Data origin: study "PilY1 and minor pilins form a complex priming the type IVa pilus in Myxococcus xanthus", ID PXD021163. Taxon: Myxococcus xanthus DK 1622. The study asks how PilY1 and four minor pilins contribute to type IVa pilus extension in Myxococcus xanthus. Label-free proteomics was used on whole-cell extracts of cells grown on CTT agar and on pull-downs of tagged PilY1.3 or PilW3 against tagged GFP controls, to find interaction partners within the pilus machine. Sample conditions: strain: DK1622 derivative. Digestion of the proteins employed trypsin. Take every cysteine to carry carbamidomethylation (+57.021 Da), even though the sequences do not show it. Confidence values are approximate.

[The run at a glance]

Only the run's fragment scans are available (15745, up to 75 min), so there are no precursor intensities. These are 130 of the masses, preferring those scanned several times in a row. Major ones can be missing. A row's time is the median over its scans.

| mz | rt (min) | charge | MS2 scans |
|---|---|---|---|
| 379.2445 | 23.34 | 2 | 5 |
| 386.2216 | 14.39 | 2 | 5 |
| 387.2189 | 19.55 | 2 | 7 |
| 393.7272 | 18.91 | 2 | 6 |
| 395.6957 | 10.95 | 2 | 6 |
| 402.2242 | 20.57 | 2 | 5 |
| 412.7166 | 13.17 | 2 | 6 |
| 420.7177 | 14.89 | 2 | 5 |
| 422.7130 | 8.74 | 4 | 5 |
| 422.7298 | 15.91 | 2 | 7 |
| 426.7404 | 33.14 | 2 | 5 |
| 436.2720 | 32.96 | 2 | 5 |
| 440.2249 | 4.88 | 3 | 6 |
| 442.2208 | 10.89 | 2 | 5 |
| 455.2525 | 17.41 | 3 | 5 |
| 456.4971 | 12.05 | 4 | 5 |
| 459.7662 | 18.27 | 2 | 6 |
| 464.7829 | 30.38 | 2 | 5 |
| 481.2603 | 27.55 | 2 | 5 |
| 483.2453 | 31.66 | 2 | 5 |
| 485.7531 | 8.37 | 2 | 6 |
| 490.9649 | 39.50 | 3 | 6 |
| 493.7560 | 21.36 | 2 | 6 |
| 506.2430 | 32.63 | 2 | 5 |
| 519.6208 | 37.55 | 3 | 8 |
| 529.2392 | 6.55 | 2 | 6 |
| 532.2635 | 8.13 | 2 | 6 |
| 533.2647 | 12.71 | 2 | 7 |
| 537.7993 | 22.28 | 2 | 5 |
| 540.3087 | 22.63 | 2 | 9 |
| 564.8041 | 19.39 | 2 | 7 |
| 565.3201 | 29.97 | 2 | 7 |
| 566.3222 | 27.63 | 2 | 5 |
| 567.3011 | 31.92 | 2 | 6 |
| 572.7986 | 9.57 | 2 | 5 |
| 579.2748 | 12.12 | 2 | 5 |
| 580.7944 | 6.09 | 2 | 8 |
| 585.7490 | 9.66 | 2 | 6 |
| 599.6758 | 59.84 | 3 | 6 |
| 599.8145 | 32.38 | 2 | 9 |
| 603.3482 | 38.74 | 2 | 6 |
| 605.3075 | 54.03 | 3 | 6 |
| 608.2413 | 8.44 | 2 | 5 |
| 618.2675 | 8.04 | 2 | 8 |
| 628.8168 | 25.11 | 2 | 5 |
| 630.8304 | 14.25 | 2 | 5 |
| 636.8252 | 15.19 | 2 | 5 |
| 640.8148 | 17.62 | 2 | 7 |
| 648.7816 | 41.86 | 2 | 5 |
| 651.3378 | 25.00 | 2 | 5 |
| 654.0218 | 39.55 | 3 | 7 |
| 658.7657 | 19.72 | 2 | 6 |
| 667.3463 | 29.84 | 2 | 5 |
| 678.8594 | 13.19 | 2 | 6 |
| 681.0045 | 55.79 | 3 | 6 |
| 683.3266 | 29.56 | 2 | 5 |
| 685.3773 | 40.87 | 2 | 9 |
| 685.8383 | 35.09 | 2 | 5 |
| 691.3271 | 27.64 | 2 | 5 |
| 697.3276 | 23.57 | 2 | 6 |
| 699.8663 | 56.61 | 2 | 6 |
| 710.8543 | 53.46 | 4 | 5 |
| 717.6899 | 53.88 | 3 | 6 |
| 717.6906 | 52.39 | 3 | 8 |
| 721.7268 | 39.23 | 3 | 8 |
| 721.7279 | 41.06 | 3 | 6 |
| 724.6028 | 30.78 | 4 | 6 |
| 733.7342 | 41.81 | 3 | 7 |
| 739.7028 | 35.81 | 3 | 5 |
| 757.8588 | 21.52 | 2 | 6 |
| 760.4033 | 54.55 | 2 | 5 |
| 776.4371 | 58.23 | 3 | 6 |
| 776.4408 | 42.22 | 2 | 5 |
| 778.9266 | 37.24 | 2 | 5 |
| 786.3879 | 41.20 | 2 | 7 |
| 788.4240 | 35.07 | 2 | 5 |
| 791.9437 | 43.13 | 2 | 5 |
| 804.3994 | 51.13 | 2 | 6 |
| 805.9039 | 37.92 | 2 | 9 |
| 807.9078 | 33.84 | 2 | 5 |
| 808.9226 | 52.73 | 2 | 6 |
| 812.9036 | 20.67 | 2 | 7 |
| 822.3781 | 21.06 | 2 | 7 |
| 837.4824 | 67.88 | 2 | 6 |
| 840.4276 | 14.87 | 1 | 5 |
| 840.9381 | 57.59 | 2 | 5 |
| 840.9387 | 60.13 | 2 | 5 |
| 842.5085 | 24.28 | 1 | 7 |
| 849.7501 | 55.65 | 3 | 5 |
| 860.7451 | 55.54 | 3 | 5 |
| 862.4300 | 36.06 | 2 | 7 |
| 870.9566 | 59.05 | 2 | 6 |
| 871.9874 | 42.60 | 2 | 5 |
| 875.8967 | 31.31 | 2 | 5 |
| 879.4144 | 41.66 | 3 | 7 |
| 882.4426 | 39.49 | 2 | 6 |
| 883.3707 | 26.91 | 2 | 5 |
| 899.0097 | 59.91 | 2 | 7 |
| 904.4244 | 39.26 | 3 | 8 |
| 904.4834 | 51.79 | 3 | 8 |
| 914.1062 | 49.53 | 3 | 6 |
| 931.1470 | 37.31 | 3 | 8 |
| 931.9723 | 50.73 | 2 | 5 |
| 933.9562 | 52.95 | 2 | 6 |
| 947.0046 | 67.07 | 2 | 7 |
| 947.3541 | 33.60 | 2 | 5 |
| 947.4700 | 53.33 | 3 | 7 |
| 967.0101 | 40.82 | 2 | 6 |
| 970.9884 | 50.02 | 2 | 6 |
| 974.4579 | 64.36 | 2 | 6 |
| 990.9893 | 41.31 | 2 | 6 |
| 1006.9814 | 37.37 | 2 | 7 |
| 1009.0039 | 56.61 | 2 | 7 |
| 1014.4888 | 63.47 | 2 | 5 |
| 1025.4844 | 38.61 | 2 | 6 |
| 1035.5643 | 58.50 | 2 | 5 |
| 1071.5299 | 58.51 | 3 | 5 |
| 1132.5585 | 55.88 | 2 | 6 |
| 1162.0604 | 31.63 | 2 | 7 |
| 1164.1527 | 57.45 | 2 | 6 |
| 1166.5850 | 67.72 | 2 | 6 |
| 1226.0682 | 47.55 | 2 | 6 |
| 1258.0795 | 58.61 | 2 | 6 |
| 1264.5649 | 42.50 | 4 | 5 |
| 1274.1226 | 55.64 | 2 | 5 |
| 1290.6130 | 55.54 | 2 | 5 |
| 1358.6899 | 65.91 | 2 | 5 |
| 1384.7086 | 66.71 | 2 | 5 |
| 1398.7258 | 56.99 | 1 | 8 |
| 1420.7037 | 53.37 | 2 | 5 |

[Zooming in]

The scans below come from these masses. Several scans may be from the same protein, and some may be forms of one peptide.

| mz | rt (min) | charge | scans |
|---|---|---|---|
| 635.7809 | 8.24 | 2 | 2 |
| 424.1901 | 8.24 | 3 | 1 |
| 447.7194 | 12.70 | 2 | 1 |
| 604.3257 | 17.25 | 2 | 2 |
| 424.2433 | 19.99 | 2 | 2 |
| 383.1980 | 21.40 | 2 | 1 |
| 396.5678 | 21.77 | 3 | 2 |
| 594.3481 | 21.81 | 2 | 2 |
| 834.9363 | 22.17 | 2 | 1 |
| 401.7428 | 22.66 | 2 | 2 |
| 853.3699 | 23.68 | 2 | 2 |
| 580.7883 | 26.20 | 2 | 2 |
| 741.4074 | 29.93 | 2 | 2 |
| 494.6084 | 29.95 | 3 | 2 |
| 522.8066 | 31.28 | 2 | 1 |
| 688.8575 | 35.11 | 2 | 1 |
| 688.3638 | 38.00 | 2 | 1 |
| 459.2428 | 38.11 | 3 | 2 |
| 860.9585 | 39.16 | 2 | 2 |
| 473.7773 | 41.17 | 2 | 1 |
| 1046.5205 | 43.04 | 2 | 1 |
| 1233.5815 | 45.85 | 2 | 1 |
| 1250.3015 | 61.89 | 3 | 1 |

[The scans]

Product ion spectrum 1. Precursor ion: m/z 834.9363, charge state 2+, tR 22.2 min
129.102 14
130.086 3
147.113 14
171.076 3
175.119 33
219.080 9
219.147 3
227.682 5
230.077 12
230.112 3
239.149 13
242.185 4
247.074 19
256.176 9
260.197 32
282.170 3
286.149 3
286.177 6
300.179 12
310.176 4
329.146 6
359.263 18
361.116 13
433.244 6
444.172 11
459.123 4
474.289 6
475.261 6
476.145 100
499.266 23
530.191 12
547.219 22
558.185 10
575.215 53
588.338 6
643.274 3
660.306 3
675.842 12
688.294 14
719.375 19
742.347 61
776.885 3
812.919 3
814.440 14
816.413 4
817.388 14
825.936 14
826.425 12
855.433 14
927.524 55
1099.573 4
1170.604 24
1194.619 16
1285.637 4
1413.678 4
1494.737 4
Top candidate: VRQDAGDLPLETQAR
Probability correct: 99%
What each peak is: 175.119 y1 | 239.149 b2-NH3 | 256.176 b2 | 475.261 y4 | 499.266 b4 | 742.347 b7 | 776.885 y14-NH3²⁺ | 814.440 y7 | 825.936 precursor-H2O²⁺ | 826.425 precursor-NH3²⁺ | 855.433 b8 | 927.524 y8 | 1099.573 y10 | 1170.604 y11 | 1194.619 b11 | 1285.637 y12 | 1413.678 y13 | 1494.737 b14

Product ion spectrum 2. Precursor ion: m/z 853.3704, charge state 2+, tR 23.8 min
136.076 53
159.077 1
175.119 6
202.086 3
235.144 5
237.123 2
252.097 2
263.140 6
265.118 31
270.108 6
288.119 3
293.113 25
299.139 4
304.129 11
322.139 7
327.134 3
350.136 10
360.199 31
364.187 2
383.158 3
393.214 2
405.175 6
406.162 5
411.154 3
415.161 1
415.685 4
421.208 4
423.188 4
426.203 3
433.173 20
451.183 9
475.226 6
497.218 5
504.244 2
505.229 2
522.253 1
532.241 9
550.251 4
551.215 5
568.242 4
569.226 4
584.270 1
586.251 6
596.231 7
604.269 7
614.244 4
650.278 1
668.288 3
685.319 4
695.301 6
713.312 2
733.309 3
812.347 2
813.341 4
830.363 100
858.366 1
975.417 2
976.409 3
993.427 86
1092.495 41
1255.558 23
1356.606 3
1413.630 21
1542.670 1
Top candidate: YEGTYVYPEEDGGAR
Probability correct: 99%
What each peak is: 136.076 immonium Y | 159.077 int GT | 175.119 y1 | 235.144 int YV-CO | 263.140 int YV | 265.118 a2 | 270.108 int EGT-H2O | 288.119 int EGT | 293.113 b2 | 322.139 a3 | 350.136 b3 | 360.199 y4 | 364.187 int TYV | 415.685 y8²⁺ | 421.208 int GTYV | 423.188 a4 | 426.203 int YVY | 433.173 b4-H2O | 451.183 b4 | 475.226 y5 | 497.218 y9²⁺ | 586.251 a5 | 596.231 b5-H2O | 604.269 y6 | 614.244 b5 | 685.319 a6 | 695.301 b6-H2O | 713.312 b6 | 733.309 y7 | 812.347 y8-H2O | 813.341 y8-NH3 | 830.363 y8 | 858.366 b7-H2O | 975.417 y9-H2O | 976.409 y9-NH3 | 993.427 y9 | 1092.495 y10 | 1255.558 y11 | 1356.606 y12 | 1413.630 y13 | 1542.670 y14

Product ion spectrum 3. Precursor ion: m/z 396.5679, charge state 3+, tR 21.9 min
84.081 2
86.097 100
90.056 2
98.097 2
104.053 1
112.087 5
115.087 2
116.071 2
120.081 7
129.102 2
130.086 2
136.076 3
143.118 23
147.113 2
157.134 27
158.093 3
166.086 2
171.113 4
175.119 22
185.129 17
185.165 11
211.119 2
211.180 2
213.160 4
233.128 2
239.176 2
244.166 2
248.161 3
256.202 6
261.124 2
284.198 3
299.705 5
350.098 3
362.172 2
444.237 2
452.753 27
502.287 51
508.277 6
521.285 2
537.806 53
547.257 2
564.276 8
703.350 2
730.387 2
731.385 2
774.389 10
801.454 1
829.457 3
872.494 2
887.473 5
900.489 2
Top candidate: LAVIARPYER
Probability correct: 99%
What each peak is: 86.097 immonium L/I | 112.087 immonium R-NH3 | 136.076 immonium Y | 143.118 int AV-CO | 157.134 a2 | 158.093 y1-NH3 | 171.113 int AV | 175.119 y1 | 185.129 b2 | 185.165 int VI-CO | 213.160 int VI | 233.128 int PY-CO | 256.202 a3 | 261.124 int PY | 284.198 b3 | 444.237 y7-NH3²⁺ | 452.753 y7²⁺ | 502.287 y8²⁺ | 537.806 y9²⁺ | 564.276 y4 | 703.350 y5-NH3 | 774.389 y6-NH3 | 887.473 y7-NH3

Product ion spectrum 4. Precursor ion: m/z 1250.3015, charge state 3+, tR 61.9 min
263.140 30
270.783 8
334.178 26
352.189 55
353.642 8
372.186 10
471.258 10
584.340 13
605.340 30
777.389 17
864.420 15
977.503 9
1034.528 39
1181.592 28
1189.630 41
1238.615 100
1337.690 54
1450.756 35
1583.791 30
Top candidate: VATQAIYQSARPTGPGGADSGEALLVGFGLSGDYGPLR
Probability correct: 90%
What each peak is: 372.186 int ATQA | 471.258 b5 | 584.340 b6 | 605.340 y5 | 777.389 y7 | 864.420 y8 | 977.503 y9 | 1034.528 y10 | 1181.592 y11 | 1189.630 b11 | 1238.615 y12 | 1337.690 y13 | 1450.756 y14

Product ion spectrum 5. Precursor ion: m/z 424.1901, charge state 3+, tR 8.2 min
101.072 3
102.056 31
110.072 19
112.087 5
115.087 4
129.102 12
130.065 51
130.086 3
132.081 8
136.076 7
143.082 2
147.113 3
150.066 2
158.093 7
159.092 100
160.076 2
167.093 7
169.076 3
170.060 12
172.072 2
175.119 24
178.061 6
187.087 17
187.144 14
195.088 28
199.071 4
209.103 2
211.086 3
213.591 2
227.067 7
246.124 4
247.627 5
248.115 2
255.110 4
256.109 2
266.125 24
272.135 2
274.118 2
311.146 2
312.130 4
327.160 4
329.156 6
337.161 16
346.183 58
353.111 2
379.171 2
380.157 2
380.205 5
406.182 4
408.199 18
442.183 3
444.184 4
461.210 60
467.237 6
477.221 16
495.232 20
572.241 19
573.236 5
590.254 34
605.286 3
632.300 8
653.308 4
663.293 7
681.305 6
Top candidate: GHAAASWEDGNR
Probability correct: 99%
What each peak is: 102.056 immonium E | 110.072 immonium H | 112.087 immonium R-NH3 | 115.087 int AA-CO | 143.082 int AA | 158.093 y1-NH3 | 159.092 immonium W | 167.093 a2 | 172.072 int GN | 175.119 y1 | 195.088 b2 | 209.103 int HA | 246.124 int SW-CO | 256.109 int SW-H2O | 266.125 b3 | 272.135 y2-NH3 | 274.118 int SW | 329.156 y3-NH3 | 337.161 b4 | 346.183 y3 | 380.157 y6-NH3²⁺ | 380.205 a5 | 408.199 b5 | 444.184 y4-NH3 | 461.210 y4 | 467.237 a6 | 477.221 b6-H2O | 495.232 b6 | 572.241 y5-H2O | 590.254 y5 | 663.293 b7-H2O | 681.305 b7

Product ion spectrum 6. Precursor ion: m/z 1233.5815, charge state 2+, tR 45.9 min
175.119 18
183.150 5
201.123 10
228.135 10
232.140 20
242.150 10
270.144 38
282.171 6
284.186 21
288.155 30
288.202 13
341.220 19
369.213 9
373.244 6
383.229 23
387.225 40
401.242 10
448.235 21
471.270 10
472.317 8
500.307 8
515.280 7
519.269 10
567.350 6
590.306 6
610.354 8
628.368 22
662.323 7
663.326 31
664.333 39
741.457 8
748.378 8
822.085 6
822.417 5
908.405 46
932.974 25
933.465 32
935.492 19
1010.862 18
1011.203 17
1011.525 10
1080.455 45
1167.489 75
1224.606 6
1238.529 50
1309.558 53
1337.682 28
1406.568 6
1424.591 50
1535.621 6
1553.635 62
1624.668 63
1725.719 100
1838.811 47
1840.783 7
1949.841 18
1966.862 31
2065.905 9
Top candidate: ISSLVQLTAEDAASGDCGTAACLR
Probability correct: 99%
What each peak is: 175.119 y1 | 201.123 b2 | 228.135 int VQ | 242.150 int QL | 270.144 b3-H2O | 288.155 b3 | 288.202 y2 | 341.220 int LVQ | 373.244 a4 | 383.229 b4-H2O | 387.225 int SSLV | 401.242 b4 | 448.235 y3 | 472.317 a5 | 500.307 b5 | 519.269 y4 | 590.306 y5 | 610.354 b6-H2O | 628.368 b6 | 741.457 b7 | 748.378 y7 | 908.405 y8 | 1080.455 y10 | 1167.489 y11 | 1238.529 y12 | 1309.558 y13 | 1406.568 y14-H2O | 1424.591 y14 | 1535.621 y15-H2O | 1553.635 y15 | 1624.668 y16 | 1725.719 y17 | 1838.811 y18 | 1949.841 y19-NH3 | 1966.862 y19 | 2065.905 y20

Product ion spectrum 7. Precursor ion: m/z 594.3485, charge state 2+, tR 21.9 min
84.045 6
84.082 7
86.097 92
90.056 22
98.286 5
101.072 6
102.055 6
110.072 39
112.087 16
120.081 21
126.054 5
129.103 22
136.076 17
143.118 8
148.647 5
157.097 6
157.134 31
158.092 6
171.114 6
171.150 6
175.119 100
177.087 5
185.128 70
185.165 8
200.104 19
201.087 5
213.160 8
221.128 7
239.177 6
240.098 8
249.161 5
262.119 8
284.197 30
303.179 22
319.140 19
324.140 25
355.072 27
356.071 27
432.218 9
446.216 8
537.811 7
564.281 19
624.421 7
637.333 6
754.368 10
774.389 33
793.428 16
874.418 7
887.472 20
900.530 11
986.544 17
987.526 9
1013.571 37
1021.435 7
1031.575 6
Same neutral mass as scan 3, in a different charge state and at about the same time. Shared peaks include scan 3's b2, b3, y1, y4 and y9²⁺.
Top candidate: LAVIARPYER
Probability correct: 98%
What each peak is: 84.045 immonium E-H2O | 86.097 immonium L/I | 102.055 immonium E | 112.087 immonium R-NH3 | 136.076 immonium Y | 143.118 int AV-CO | 157.134 a2 | 158.092 y1-NH3 | 171.114 int AV | 175.119 y1 | 185.128 b2 | 185.165 int VI-CO | 213.160 int VI | 284.197 b3 | 537.811 y9²⁺ | 564.281 y4 | 624.421 b6 | 774.389 y6-NH3 | 887.472 y7-NH3 | 986.544 y8-NH3 | 1013.571 b9

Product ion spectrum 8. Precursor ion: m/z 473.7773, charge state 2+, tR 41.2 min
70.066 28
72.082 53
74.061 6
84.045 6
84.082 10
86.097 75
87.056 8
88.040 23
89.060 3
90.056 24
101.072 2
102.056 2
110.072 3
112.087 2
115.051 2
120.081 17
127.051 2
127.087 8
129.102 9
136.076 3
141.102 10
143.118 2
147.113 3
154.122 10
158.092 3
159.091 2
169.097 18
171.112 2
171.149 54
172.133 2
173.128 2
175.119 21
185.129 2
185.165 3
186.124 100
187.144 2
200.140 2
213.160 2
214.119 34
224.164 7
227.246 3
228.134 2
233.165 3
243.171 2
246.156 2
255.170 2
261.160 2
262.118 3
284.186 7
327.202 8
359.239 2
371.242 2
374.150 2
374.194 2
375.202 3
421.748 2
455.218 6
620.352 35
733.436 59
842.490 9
Top candidate: NVLFNIAR
Probability correct: 99%
What each peak is: 72.082 immonium V | 86.097 immonium L/I | 87.056 a1 | 112.087 immonium R-NH3 | 120.081 immonium F | 158.092 y1-NH3 | 175.119 y1 | 185.129 int IA | 185.165 int VL-CO | 186.124 a2 | 200.140 int NI-CO | 213.160 int VL | 214.119 b2 | 228.134 int NI | 233.165 int LF-CO | 246.156 y2 | 261.160 int LF | 262.118 int FN | 327.202 b3 | 359.239 y3 | 375.202 int LFN | 620.352 y5 | 733.436 y6

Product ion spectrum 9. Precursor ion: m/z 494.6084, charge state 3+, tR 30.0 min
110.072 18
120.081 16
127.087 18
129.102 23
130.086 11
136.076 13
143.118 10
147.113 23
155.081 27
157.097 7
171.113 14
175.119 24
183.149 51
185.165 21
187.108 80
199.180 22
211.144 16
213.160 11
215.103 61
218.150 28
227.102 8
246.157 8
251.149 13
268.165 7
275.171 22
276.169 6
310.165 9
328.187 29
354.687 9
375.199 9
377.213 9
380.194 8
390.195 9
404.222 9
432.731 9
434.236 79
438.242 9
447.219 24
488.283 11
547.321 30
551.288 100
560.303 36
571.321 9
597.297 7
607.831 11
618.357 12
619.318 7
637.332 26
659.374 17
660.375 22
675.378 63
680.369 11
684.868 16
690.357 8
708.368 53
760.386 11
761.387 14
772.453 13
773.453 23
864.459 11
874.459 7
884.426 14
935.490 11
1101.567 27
Top candidate: HLEVTGAVGALGTTR
Probability correct: 99%
What each peak is: 110.072 immonium H | 175.119 y1 | 251.149 b2 | 276.169 y2 | 310.165 b6-H2O²⁺ | 354.687 b7²⁺ | 377.213 y3 | 380.194 b3 | 404.222 b8²⁺ | 432.731 b9²⁺ | 434.236 y4 | 547.321 y5 | 618.357 y6 | 619.318 b6-H2O | 637.332 b6 | 675.378 y7 | 680.369 a7 | 690.357 b7-H2O | 708.368 b7 | 864.459 b9 | 935.490 b10
Likely co-fragmented peptide: DVLVIGDGAK [z=2] - 147.113 y1 | 215.103 b2 | 218.150 y2 | 275.171 y3 | 328.187 b3 | 447.219 y5 | 560.303 y6 | 659.374 y7 | 772.453 y8

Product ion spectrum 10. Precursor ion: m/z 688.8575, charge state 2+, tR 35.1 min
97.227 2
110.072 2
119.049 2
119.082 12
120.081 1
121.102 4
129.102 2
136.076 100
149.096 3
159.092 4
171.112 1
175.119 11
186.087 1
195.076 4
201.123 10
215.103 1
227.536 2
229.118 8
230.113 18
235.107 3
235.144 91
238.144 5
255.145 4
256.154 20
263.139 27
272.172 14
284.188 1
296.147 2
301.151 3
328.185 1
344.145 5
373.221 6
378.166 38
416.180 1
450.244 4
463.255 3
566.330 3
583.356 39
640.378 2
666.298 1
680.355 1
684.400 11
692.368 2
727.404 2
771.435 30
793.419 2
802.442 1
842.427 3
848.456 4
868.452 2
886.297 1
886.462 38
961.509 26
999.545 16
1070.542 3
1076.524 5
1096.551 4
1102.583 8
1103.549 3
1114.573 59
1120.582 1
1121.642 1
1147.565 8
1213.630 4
Top candidate: YVDLDSTPITPR
Probability correct: 99%
What each peak is: 136.076 immonium Y | 175.119 y1 | 201.123 int DL-CO | 215.103 int VD | 229.118 int DL | 235.144 a2 | 255.145 y2-NH3 | 263.139 b2 | 272.172 y2 | 328.185 int VDL | 344.145 int DLD | 373.221 y3 | 378.166 b3 | 566.330 y5-NH3 | 583.356 y5 | 684.400 y6 | 771.435 y7 | 868.452 y8-H2O | 886.462 y8 | 999.545 y9 | 1114.573 y10

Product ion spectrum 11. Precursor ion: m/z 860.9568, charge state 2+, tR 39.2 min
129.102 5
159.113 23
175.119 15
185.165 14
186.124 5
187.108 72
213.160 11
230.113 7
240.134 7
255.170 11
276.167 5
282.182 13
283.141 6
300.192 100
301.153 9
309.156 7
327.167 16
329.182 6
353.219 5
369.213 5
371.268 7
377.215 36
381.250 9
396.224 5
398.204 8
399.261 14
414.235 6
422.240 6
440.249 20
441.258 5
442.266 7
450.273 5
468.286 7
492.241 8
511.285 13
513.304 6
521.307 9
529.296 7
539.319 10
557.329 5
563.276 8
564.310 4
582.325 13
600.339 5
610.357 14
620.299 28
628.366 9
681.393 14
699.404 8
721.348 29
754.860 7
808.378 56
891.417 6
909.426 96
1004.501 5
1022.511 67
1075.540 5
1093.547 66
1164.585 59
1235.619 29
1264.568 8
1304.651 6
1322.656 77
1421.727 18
Top candidate: SVLVSAAALTSTGADTTR
Probability correct: 99%
What each peak is: 159.113 a2 | 175.119 y1 | 185.165 int VL-CO | 187.108 b2 | 213.160 int VL | 230.113 int SAA | 276.167 y2 | 282.182 b3-H2O | 300.192 b3 | 301.153 int SAAA | 329.182 int VSAA | 371.268 a4 | 377.215 y3 | 381.250 b4-H2O | 399.261 b4 | 468.286 b5-H2O | 492.241 y4 | 539.319 b6-H2O | 557.329 b6 | 563.276 y5 | 610.357 b7-H2O | 620.299 y6 | 628.366 b7 | 681.393 b8-H2O | 699.404 b8 | 721.348 y7 | 808.378 y8 | 891.417 y9-H2O | 909.426 y9 | 1004.501 y10-H2O | 1022.511 y10 | 1075.540 y11-H2O | 1093.547 y11 | 1164.585 y12 | 1235.619 y13 | 1304.651 y14-H2O | 1322.656 y14 | 1421.727 y15

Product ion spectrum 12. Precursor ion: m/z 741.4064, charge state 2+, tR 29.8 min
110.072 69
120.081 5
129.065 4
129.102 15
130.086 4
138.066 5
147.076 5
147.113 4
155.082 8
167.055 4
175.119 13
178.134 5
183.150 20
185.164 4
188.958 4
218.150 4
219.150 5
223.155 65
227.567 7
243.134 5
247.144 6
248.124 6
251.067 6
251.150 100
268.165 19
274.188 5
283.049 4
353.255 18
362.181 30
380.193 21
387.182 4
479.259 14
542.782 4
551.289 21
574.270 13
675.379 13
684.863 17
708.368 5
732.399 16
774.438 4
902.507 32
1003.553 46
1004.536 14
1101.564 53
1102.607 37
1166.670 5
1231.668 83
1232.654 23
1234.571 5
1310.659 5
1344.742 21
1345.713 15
Same neutral mass as scan 9, in a different charge state and at about the same time. Shared peaks include scan 9's b2, b3, b7, y1 and y7.
Top candidate: HLEVTGAVGALGTTR
Probability correct: 99%
What each peak is: 110.072 immonium H | 129.065 int GA | 175.119 y1 | 223.155 a2 | 243.134 int LE | 251.150 b2 | 362.181 b3-H2O | 380.193 b3 | 479.259 b4 | 675.379 y7 | 708.368 b7 | 732.399 precursor-H2O²⁺ | 902.507 y10 | 1003.553 y11 | 1231.668 y13 | 1344.742 y14

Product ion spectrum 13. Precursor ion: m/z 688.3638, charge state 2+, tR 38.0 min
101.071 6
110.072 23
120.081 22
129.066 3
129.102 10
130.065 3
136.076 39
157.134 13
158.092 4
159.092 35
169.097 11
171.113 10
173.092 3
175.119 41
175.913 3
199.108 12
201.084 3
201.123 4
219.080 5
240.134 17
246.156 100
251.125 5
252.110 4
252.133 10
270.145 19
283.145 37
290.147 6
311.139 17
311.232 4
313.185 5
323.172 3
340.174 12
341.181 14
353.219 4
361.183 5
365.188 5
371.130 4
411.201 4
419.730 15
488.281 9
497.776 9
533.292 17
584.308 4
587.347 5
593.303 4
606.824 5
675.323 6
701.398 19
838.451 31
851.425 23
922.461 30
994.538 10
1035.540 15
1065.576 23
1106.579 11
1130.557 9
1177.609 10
Top candidate: YFAGVHNLLDAR
Probability correct: 90%
What each peak is: 101.071 int AG-CO | 110.072 immonium H | 120.081 immonium F | 129.066 int AG | 136.076 immonium Y | 158.092 y1-NH3 | 175.119 y1 | 246.156 y2 | 252.110 int HN | 283.145 a2 | 311.139 b2 | 361.183 y3 | 419.730 y7²⁺ | 497.776 y9²⁺ | 533.292 y10²⁺ | 587.347 y5 | 606.824 y11²⁺ | 675.323 b6 | 701.398 y6 | 838.451 y7 | 994.538 y9 | 1065.576 y10 | 1130.557 b10

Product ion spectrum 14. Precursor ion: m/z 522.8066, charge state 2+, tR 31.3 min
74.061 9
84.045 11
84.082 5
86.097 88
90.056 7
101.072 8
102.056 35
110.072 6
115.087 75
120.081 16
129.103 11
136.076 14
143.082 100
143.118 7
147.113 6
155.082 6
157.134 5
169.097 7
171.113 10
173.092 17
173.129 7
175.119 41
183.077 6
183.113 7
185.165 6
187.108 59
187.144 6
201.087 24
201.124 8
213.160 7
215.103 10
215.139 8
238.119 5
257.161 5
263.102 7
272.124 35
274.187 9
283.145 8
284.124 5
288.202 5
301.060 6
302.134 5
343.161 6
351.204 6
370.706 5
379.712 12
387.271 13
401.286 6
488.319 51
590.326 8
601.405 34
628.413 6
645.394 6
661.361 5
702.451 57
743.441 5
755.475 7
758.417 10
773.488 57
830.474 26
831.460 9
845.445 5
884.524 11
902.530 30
Top candidate: AAEATLTLVR
Probability correct: 99%
What each peak is: 74.061 immonium T | 84.045 immonium E-H2O | 86.097 immonium L/I | 102.056 immonium E | 115.087 a2 | 143.082 b2 | 155.082 int AT-H2O | 173.092 int AT | 175.119 y1 | 183.077 int AE-H2O | 185.165 int LV-CO | 187.144 int TL-CO | 201.087 int AE | 213.160 int LV | 215.139 int TL | 257.161 y2-NH3 | 272.124 b3 | 274.187 y2 | 284.124 int EAT-H2O | 302.134 int EAT | 343.161 b4 | 387.271 y3 | 488.319 y4 | 601.405 y5 | 702.451 y6 | 755.475 y7-H2O | 773.488 y7 | 884.524 y8-H2O | 902.530 y8
Likely co-fragmented peptide: LSSPATLNSR [z=2] - 201.124 b2 | 590.326 y5 | 661.361 y6 | 758.417 y7 | 845.445 y8

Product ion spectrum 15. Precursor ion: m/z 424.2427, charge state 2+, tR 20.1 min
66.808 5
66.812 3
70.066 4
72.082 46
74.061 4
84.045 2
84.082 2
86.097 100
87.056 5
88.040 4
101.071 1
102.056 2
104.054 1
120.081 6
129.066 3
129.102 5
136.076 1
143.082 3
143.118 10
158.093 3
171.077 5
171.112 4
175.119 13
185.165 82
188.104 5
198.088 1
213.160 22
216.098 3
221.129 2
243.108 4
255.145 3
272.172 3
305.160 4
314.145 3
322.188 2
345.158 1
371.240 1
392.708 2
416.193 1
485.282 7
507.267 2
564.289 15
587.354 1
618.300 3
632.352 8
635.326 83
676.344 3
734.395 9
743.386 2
Top candidate: LVAGNAFR
Probability correct: 99%
What each peak is: 72.082 immonium V | 86.097 immonium L/I | 87.056 immonium N | 101.071 int AG-CO | 120.081 immonium F | 129.066 int AG | 143.118 int VA-CO | 158.093 y1-NH3 | 171.112 int VA | 175.119 y1 | 185.165 a2 | 213.160 b2 | 243.108 int AGN | 305.160 y2-NH3 | 314.145 int AGNA | 322.188 y2 | 507.267 y4 | 564.289 y5 | 618.300 y6-NH3 | 635.326 y6 | 734.395 y7

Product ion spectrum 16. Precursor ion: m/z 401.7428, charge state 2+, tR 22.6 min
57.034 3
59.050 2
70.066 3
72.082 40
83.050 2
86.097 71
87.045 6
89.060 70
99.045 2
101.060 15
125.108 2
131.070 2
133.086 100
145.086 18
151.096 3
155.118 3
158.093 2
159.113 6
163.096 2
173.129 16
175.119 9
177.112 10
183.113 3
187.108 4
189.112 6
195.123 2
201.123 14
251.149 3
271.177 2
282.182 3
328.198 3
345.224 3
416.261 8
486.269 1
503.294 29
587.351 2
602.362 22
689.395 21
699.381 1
Top candidate: LSVSAGLR
Probability correct: 99%
What each peak is: 72.082 immonium V | 86.097 immonium L/I | 158.093 y1-NH3 | 159.113 int SV-CO | 173.129 a2 | 175.119 y1 | 183.113 b2-H2O | 187.108 int SV | 201.123 b2 | 271.177 y2-NH3 | 282.182 b3-H2O | 328.198 y3-NH3 | 345.224 y3 | 416.261 y4 | 486.269 y5-NH3 | 503.294 y5 | 602.362 y6 | 689.395 y7

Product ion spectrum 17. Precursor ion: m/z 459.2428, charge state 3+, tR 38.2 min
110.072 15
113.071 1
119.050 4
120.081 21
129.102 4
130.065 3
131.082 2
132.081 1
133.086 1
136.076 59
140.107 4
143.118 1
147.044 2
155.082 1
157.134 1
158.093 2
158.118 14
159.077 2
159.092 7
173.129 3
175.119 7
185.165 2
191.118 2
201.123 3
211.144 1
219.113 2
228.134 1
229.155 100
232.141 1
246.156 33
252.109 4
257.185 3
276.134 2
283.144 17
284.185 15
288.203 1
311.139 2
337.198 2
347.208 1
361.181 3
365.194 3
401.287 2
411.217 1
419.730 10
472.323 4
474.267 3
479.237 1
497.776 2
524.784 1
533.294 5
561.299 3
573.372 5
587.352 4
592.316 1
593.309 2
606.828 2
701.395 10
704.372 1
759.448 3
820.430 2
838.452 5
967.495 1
Same neutral mass as scan 13, at another charge and at about the same time. Recurring here: scan 13's y3, y5, y6, y7, y7²⁺, y9²⁺, y10²⁺ and y11²⁺.
Top candidate: YFAGVHNLLDAR
Probability correct: 99%
What each peak is: 110.072 immonium H | 120.081 immonium F | 136.076 immonium Y | 158.093 y1-NH3 | 175.119 y1 | 191.118 int FA-CO | 219.113 int FA | 228.134 int NL | 246.156 y2 | 252.109 int HN | 276.134 int FAG | 283.144 a2 | 311.139 b2 | 361.181 y3 | 365.194 int HNL | 411.217 y7-NH3²⁺ | 419.730 y7²⁺ | 474.267 y4 | 497.776 y9²⁺ | 524.784 y10-NH3²⁺ | 533.294 y10²⁺ | 587.352 y5 | 606.828 y11²⁺ | 701.395 y6 | 838.452 y7

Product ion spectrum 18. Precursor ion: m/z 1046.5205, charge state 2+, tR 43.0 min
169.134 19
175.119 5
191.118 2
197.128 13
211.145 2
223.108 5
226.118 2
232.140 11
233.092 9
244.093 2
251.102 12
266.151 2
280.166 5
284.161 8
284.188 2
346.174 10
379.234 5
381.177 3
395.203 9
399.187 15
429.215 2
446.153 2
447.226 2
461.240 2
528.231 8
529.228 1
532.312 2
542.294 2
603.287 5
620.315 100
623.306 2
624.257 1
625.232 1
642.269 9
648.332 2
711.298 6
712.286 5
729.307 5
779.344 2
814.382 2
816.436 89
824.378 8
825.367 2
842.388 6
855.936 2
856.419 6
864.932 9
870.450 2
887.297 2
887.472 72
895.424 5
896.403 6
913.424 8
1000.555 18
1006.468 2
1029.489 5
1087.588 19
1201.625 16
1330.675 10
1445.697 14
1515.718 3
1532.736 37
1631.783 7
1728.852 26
Top candidate: YSLPVSDENSIAPVPQYGR
Probability correct: 99%
What each peak is: 169.134 int PV-CO | 175.119 y1 | 197.128 int PV | 211.145 int LP | 223.108 a2 | 226.118 int PQ | 232.140 y2 | 233.092 b2-H2O | 244.093 int EN | 251.102 b2 | 266.151 int PVS-H2O | 284.161 int PVS | 346.174 b3-H2O | 395.203 y3 | 399.187 int PVSD | 446.153 int SDEN | 461.240 b4 | 528.231 int PVSDE | 542.294 b5-H2O | 603.287 y5-NH3 | 620.315 y5 | 642.269 int PVSDEN | 816.436 y7 | 856.419 y16-NH3²⁺ | 864.932 y16²⁺ | 870.450 y8-NH3 | 887.472 y8 | 1000.555 y9 | 1087.588 y10 | 1201.625 y11 | 1330.675 y12 | 1445.697 y13 | 1515.718 y14-NH3 | 1532.736 y14 | 1631.783 y15 | 1728.852 y16

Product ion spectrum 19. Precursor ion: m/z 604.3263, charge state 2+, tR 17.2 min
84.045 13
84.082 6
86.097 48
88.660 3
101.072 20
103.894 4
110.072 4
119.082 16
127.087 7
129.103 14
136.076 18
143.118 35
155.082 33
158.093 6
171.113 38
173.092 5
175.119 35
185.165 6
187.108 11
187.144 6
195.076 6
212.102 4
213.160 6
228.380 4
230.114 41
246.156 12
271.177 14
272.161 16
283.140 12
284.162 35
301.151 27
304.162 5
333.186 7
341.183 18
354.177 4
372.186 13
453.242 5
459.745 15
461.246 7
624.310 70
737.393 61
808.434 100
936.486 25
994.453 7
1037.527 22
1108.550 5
Top candidate: VATQAIYQSAR
Probability correct: 99%
What each peak is: 84.045 immonium Q-NH3 | 86.097 immonium L/I | 101.072 immonium Q | 136.076 immonium Y | 143.118 a2 | 155.082 int AT-H2O | 158.093 y1-NH3 | 171.113 b2 | 173.092 int AT | 175.119 y1 | 212.102 int TQ-H2O | 230.114 int TQ | 246.156 y2 | 272.161 b3 | 283.140 int ATQ-H2O | 301.151 int ATQ | 333.186 y3 | 372.186 int ATQA | 453.242 b5-H2O | 459.745 y8-H2O²⁺ | 461.246 y4 | 624.310 y5 | 737.393 y6 | 808.434 y7 | 936.486 y8 | 1037.527 y9

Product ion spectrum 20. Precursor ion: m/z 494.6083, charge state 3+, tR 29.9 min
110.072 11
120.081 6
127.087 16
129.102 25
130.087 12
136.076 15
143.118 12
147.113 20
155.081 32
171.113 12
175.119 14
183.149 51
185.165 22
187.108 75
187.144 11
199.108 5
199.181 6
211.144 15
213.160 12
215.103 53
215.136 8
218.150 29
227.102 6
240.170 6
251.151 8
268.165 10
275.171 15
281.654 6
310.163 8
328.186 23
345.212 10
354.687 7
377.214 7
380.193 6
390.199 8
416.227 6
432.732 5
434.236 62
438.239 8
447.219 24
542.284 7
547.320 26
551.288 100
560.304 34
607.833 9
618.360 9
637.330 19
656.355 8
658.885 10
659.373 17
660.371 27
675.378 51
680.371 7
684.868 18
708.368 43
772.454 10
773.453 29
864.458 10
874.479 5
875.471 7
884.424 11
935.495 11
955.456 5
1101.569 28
The same precursor as scan 9 and at about the same time. The peaks in common include that scan's b9²⁺, b10, y1, y3, y4, y5, y6 and y7.
Top candidate: HLEVTGAVGALGTTR
Probability correct: 99%
What each peak is: 110.072 immonium H | 175.119 y1 | 251.151 b2 | 281.654 b5-H2O²⁺ | 310.163 b6-H2O²⁺ | 354.687 b7²⁺ | 377.214 y3 | 380.193 b3 | 416.227 y4-H2O | 432.732 b9²⁺ | 434.236 y4 | 547.320 y5 | 618.360 y6 | 637.330 b6 | 675.378 y7 | 680.371 a7 | 708.368 b7 | 864.458 b9 | 935.495 b10
Likely co-fragmented peptide: DVLVIGDGAK [z=2] - 147.113 y1 | 215.103 b2 | 218.150 y2 | 275.171 y3 | 328.186 b3 | 390.199 y4 | 447.219 y5 | 560.304 y6 | 659.373 y7 | 772.454 y8

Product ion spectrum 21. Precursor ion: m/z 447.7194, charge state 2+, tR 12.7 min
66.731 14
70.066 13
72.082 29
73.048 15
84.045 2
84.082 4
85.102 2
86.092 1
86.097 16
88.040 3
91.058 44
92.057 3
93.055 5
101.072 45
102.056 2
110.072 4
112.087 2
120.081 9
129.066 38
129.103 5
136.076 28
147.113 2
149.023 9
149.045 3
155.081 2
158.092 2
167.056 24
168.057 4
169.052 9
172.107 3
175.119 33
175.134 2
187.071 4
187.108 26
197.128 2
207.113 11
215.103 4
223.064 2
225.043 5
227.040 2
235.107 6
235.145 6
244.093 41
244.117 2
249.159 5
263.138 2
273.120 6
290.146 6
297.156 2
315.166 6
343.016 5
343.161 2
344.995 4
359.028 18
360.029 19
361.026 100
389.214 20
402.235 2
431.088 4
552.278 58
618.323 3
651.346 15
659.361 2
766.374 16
Top candidate: GADVYVDR
Probability correct: 99%
What each peak is: 72.082 immonium V | 88.040 immonium D | 101.072 a2 | 112.087 immonium R-NH3 | 129.066 b2 | 136.076 immonium Y | 158.092 y1-NH3 | 175.119 y1 | 187.071 int AD | 187.108 int DV-CO | 215.103 int DV | 235.145 int VY-CO | 244.093 b3 | 263.138 int VY | 273.120 y2-NH3 | 290.146 y2 | 315.166 a4 | 343.161 b4 | 389.214 y3 | 552.278 y4 | 651.346 y5 | 766.374 y6

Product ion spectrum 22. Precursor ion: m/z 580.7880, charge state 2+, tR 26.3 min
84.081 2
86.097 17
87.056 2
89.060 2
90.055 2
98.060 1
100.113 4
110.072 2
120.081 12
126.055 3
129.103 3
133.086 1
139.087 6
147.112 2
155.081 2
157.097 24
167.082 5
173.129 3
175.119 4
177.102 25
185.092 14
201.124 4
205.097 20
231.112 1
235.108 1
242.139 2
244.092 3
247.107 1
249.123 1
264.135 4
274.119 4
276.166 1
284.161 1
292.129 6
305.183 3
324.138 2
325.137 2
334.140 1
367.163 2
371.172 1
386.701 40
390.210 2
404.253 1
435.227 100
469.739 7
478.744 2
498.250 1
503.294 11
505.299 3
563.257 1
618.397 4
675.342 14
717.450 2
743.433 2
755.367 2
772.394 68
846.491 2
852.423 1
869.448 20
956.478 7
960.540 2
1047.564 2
Top candidate: GFSPPGDLNTR
Probability correct: 99%
What each peak is: 86.097 immonium L/I | 87.056 immonium N | 120.081 immonium F | 155.081 int PG | 157.097 int SP-CO | 167.082 int SP-H2O | 175.119 y1 | 177.102 a2 | 185.092 int SP | 205.097 b2 | 235.108 int FS | 264.135 a3 | 274.119 b3-H2O | 276.166 y2 | 292.129 b3 | 367.163 int PPGD | 371.172 b4-H2O | 386.701 y7²⁺ | 390.210 y3 | 435.227 y8²⁺ | 469.739 y9-H2O²⁺ | 478.744 y9²⁺ | 503.294 y4 | 675.342 y6 | 755.367 y7-NH3 | 772.394 y7 | 852.423 y8-NH3 | 869.448 y8 | 956.478 y9

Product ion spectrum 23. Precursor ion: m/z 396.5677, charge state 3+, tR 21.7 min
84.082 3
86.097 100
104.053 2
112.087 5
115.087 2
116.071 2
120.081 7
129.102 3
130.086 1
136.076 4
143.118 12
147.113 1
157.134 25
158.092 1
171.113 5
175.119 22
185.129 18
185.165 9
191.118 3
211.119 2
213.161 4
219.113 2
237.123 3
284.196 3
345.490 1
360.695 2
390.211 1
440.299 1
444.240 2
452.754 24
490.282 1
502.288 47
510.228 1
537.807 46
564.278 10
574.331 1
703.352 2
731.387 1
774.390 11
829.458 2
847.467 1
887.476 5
The same precursor as scan 3 and at about the same time. Shared peaks include scan 3's b2, b3, y1, y4, y7²⁺, y8²⁺ and y9²⁺.
Top candidate: LAVIARPYER
Probability correct: 99%
What each peak is: 86.097 immonium L/I | 112.087 immonium R-NH3 | 136.076 immonium Y | 143.118 int AV-CO | 157.134 a2 | 158.092 y1-NH3 | 171.113 int AV | 175.119 y1 | 185.129 b2 | 185.165 int VI-CO | 213.161 int VI | 284.196 b3 | 360.695 y5²⁺ | 440.299 int VIAR | 444.240 y7-NH3²⁺ | 452.754 y7²⁺ | 502.288 y8²⁺ | 537.807 y9²⁺ | 564.278 y4 | 703.352 y5-NH3 | 774.390 y6-NH3 | 887.476 y7-NH3

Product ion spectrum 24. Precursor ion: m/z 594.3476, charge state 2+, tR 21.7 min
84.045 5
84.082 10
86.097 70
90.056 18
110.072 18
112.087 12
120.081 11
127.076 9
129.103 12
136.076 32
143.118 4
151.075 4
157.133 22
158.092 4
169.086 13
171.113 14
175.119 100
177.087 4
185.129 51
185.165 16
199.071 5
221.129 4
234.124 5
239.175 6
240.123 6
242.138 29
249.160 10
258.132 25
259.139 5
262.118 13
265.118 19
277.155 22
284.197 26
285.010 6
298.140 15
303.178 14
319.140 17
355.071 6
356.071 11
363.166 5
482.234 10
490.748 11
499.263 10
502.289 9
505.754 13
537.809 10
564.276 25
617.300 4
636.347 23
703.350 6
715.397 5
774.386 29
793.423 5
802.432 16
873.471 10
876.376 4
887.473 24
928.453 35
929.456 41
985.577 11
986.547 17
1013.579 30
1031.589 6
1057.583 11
Same neutral mass as scan 23, at another charge and at about the same time. Shared peaks include scan 23's b2, b3, y1, y4, y8²⁺ and y9²⁺.
Top candidate: LAVIARPYER
Probability correct: 98%
What each peak is: 84.045 immonium E-H2O | 86.097 immonium L/I | 112.087 immonium R-NH3 | 136.076 immonium Y | 143.118 int AV-CO | 157.133 a2 | 158.092 y1-NH3 | 171.113 int AV | 175.119 y1 | 185.129 b2 | 284.197 b3 | 502.289 y8²⁺ | 537.809 y9²⁺ | 564.276 y4 | 703.350 y5-NH3 | 774.386 y6-NH3 | 887.473 y7-NH3 | 985.577 a9 | 986.547 y8-NH3 | 1013.579 b9 | 1057.583 y9-NH3

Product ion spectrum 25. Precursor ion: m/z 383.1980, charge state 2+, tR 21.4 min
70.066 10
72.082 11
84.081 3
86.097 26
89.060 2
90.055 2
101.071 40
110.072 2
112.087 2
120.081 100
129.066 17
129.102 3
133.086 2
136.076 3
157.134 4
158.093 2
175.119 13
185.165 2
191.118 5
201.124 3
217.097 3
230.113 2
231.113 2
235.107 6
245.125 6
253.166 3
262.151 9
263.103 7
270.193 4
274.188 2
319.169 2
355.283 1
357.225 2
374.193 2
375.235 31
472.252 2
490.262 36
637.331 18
Top candidate: GAFDISR
Probability correct: 80%
Next best: GAFDLSR, 15%
I/L variants: identical fragment masses.
What each peak is (first sequence): 86.097 immonium L/I | 101.071 a2 | 112.087 immonium R-NH3 | 120.081 immonium F | 129.066 b2 | 158.093 y1-NH3 | 175.119 y1 | 201.124 int IS | 235.107 int FD-CO | 245.125 y2-NH3 | 262.151 y2 | 263.103 int FD | 319.169 y5²⁺ | 357.225 y3-H2O | 374.193 precursor-H2O²⁺ | 375.235 y3 | 472.252 y4-H2O | 490.262 y4 | 637.331 y5

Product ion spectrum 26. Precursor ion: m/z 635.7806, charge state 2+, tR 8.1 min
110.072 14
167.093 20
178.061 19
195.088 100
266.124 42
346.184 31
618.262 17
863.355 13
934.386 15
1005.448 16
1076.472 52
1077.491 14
The same neutral mass as scan 5, at another charge and at about the same time. Shared peaks include scan 5's b2, b3 and y3.
Top candidate: GHAAASWEDGNR
Probability correct: 90%
What each peak is: 110.072 immonium H | 167.093 a2 | 195.088 b2 | 266.124 b3 | 346.184 y3 | 863.355 y7 | 934.386 y8 | 1005.448 y9 | 1076.472 y10

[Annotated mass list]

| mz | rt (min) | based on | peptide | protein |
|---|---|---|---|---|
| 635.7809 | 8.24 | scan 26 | GHAAASWEDGNR | TonB-dependent receptor (Q1DEY6) |
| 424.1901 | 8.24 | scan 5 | GHAAASWEDGNR | TonB-dependent receptor (Q1DEY6) |
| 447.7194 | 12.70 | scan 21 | GADVYVDR | TonB-dependent receptor (Q1DEY6) |
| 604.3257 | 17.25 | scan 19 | VATQAIYQSAR | TonB-dependent receptor (Q1DEY6) |
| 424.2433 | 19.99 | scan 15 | LVAGNAFR | TonB-dependent receptor (Q1DEY6) |
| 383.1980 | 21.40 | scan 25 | GAFDISR (I or L uncertain) | TonB-dependent receptor (Q1DEY6) |
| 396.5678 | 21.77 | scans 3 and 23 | LAVIARPYER | TonB-dependent receptor (Q1DEY6) |
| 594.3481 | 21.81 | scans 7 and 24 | LAVIARPYER | TonB-dependent receptor (Q1DEY6) |
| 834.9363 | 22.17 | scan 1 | VRQDAGDLPLETQAR | TonB-dependent receptor (Q1DEY6) |
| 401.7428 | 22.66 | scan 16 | LSVSAGLR | TonB-dependent receptor (Q1DEY6) |
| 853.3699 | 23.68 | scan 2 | YEGTYVYPEEDGGAR | TonB-dependent receptor (Q1DEY6) |
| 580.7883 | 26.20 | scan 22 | GFSPPGDLNTR | TonB-dependent receptor (Q1DEY6) |
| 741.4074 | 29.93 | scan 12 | HLEVTGAVGALGTTR | TonB-dependent receptor (Q1DEY6) |
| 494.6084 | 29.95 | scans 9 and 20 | HLEVTGAVGALGTTR | TonB-dependent receptor (Q1DEY6) |
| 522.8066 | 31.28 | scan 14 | AAEATLTLVR | TonB-dependent receptor (Q1DEY6) |
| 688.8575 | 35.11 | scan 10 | YVDLDSTPITPR | TonB-dependent receptor (Q1DEY6) |
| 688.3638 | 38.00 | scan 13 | YFAGVHNLLDAR | TonB-dependent receptor (Q1DEY6) |
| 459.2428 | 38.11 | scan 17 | YFAGVHNLLDAR | TonB-dependent receptor (Q1DEY6) |
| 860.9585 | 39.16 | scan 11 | SVLVSAAALTSTGADTTR | TonB-dependent receptor (Q1DEY6) |
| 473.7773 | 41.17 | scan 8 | NVLFNIAR | TonB-dependent receptor (Q1DEY6) |
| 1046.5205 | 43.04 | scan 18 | YSLPVSDENSIAPVPQYGR | TonB-dependent receptor (Q1DEY6) |
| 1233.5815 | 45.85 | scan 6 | ISSLVQLTAEDAASGDCGTAACLR | TonB-dependent receptor (Q1DEY6) |
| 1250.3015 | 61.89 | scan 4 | VATQAIYQSARPTGPGGADSGEALLVGFGLSGDYGPLR | TonB-dependent receptor (Q1DEY6) |

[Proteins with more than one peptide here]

- Scans 1, 2, 3, 4, 5, 6, 7, 8, 9, 10, 11, 12, 13, 14, 15, 16, 17, 18, 19, 20, 21, 22, 23, 24, 25 and 26: 19 peptides of TonB-dependent receptor (MXAN_0518, Q1DEY6). These scans cover residues 77-84, 137-144, 175-184, 402-412, 479-523, 605-626, 663-677, 694-701, 705-726, 731-738, 790-813 and 880-948 of its 958 residues.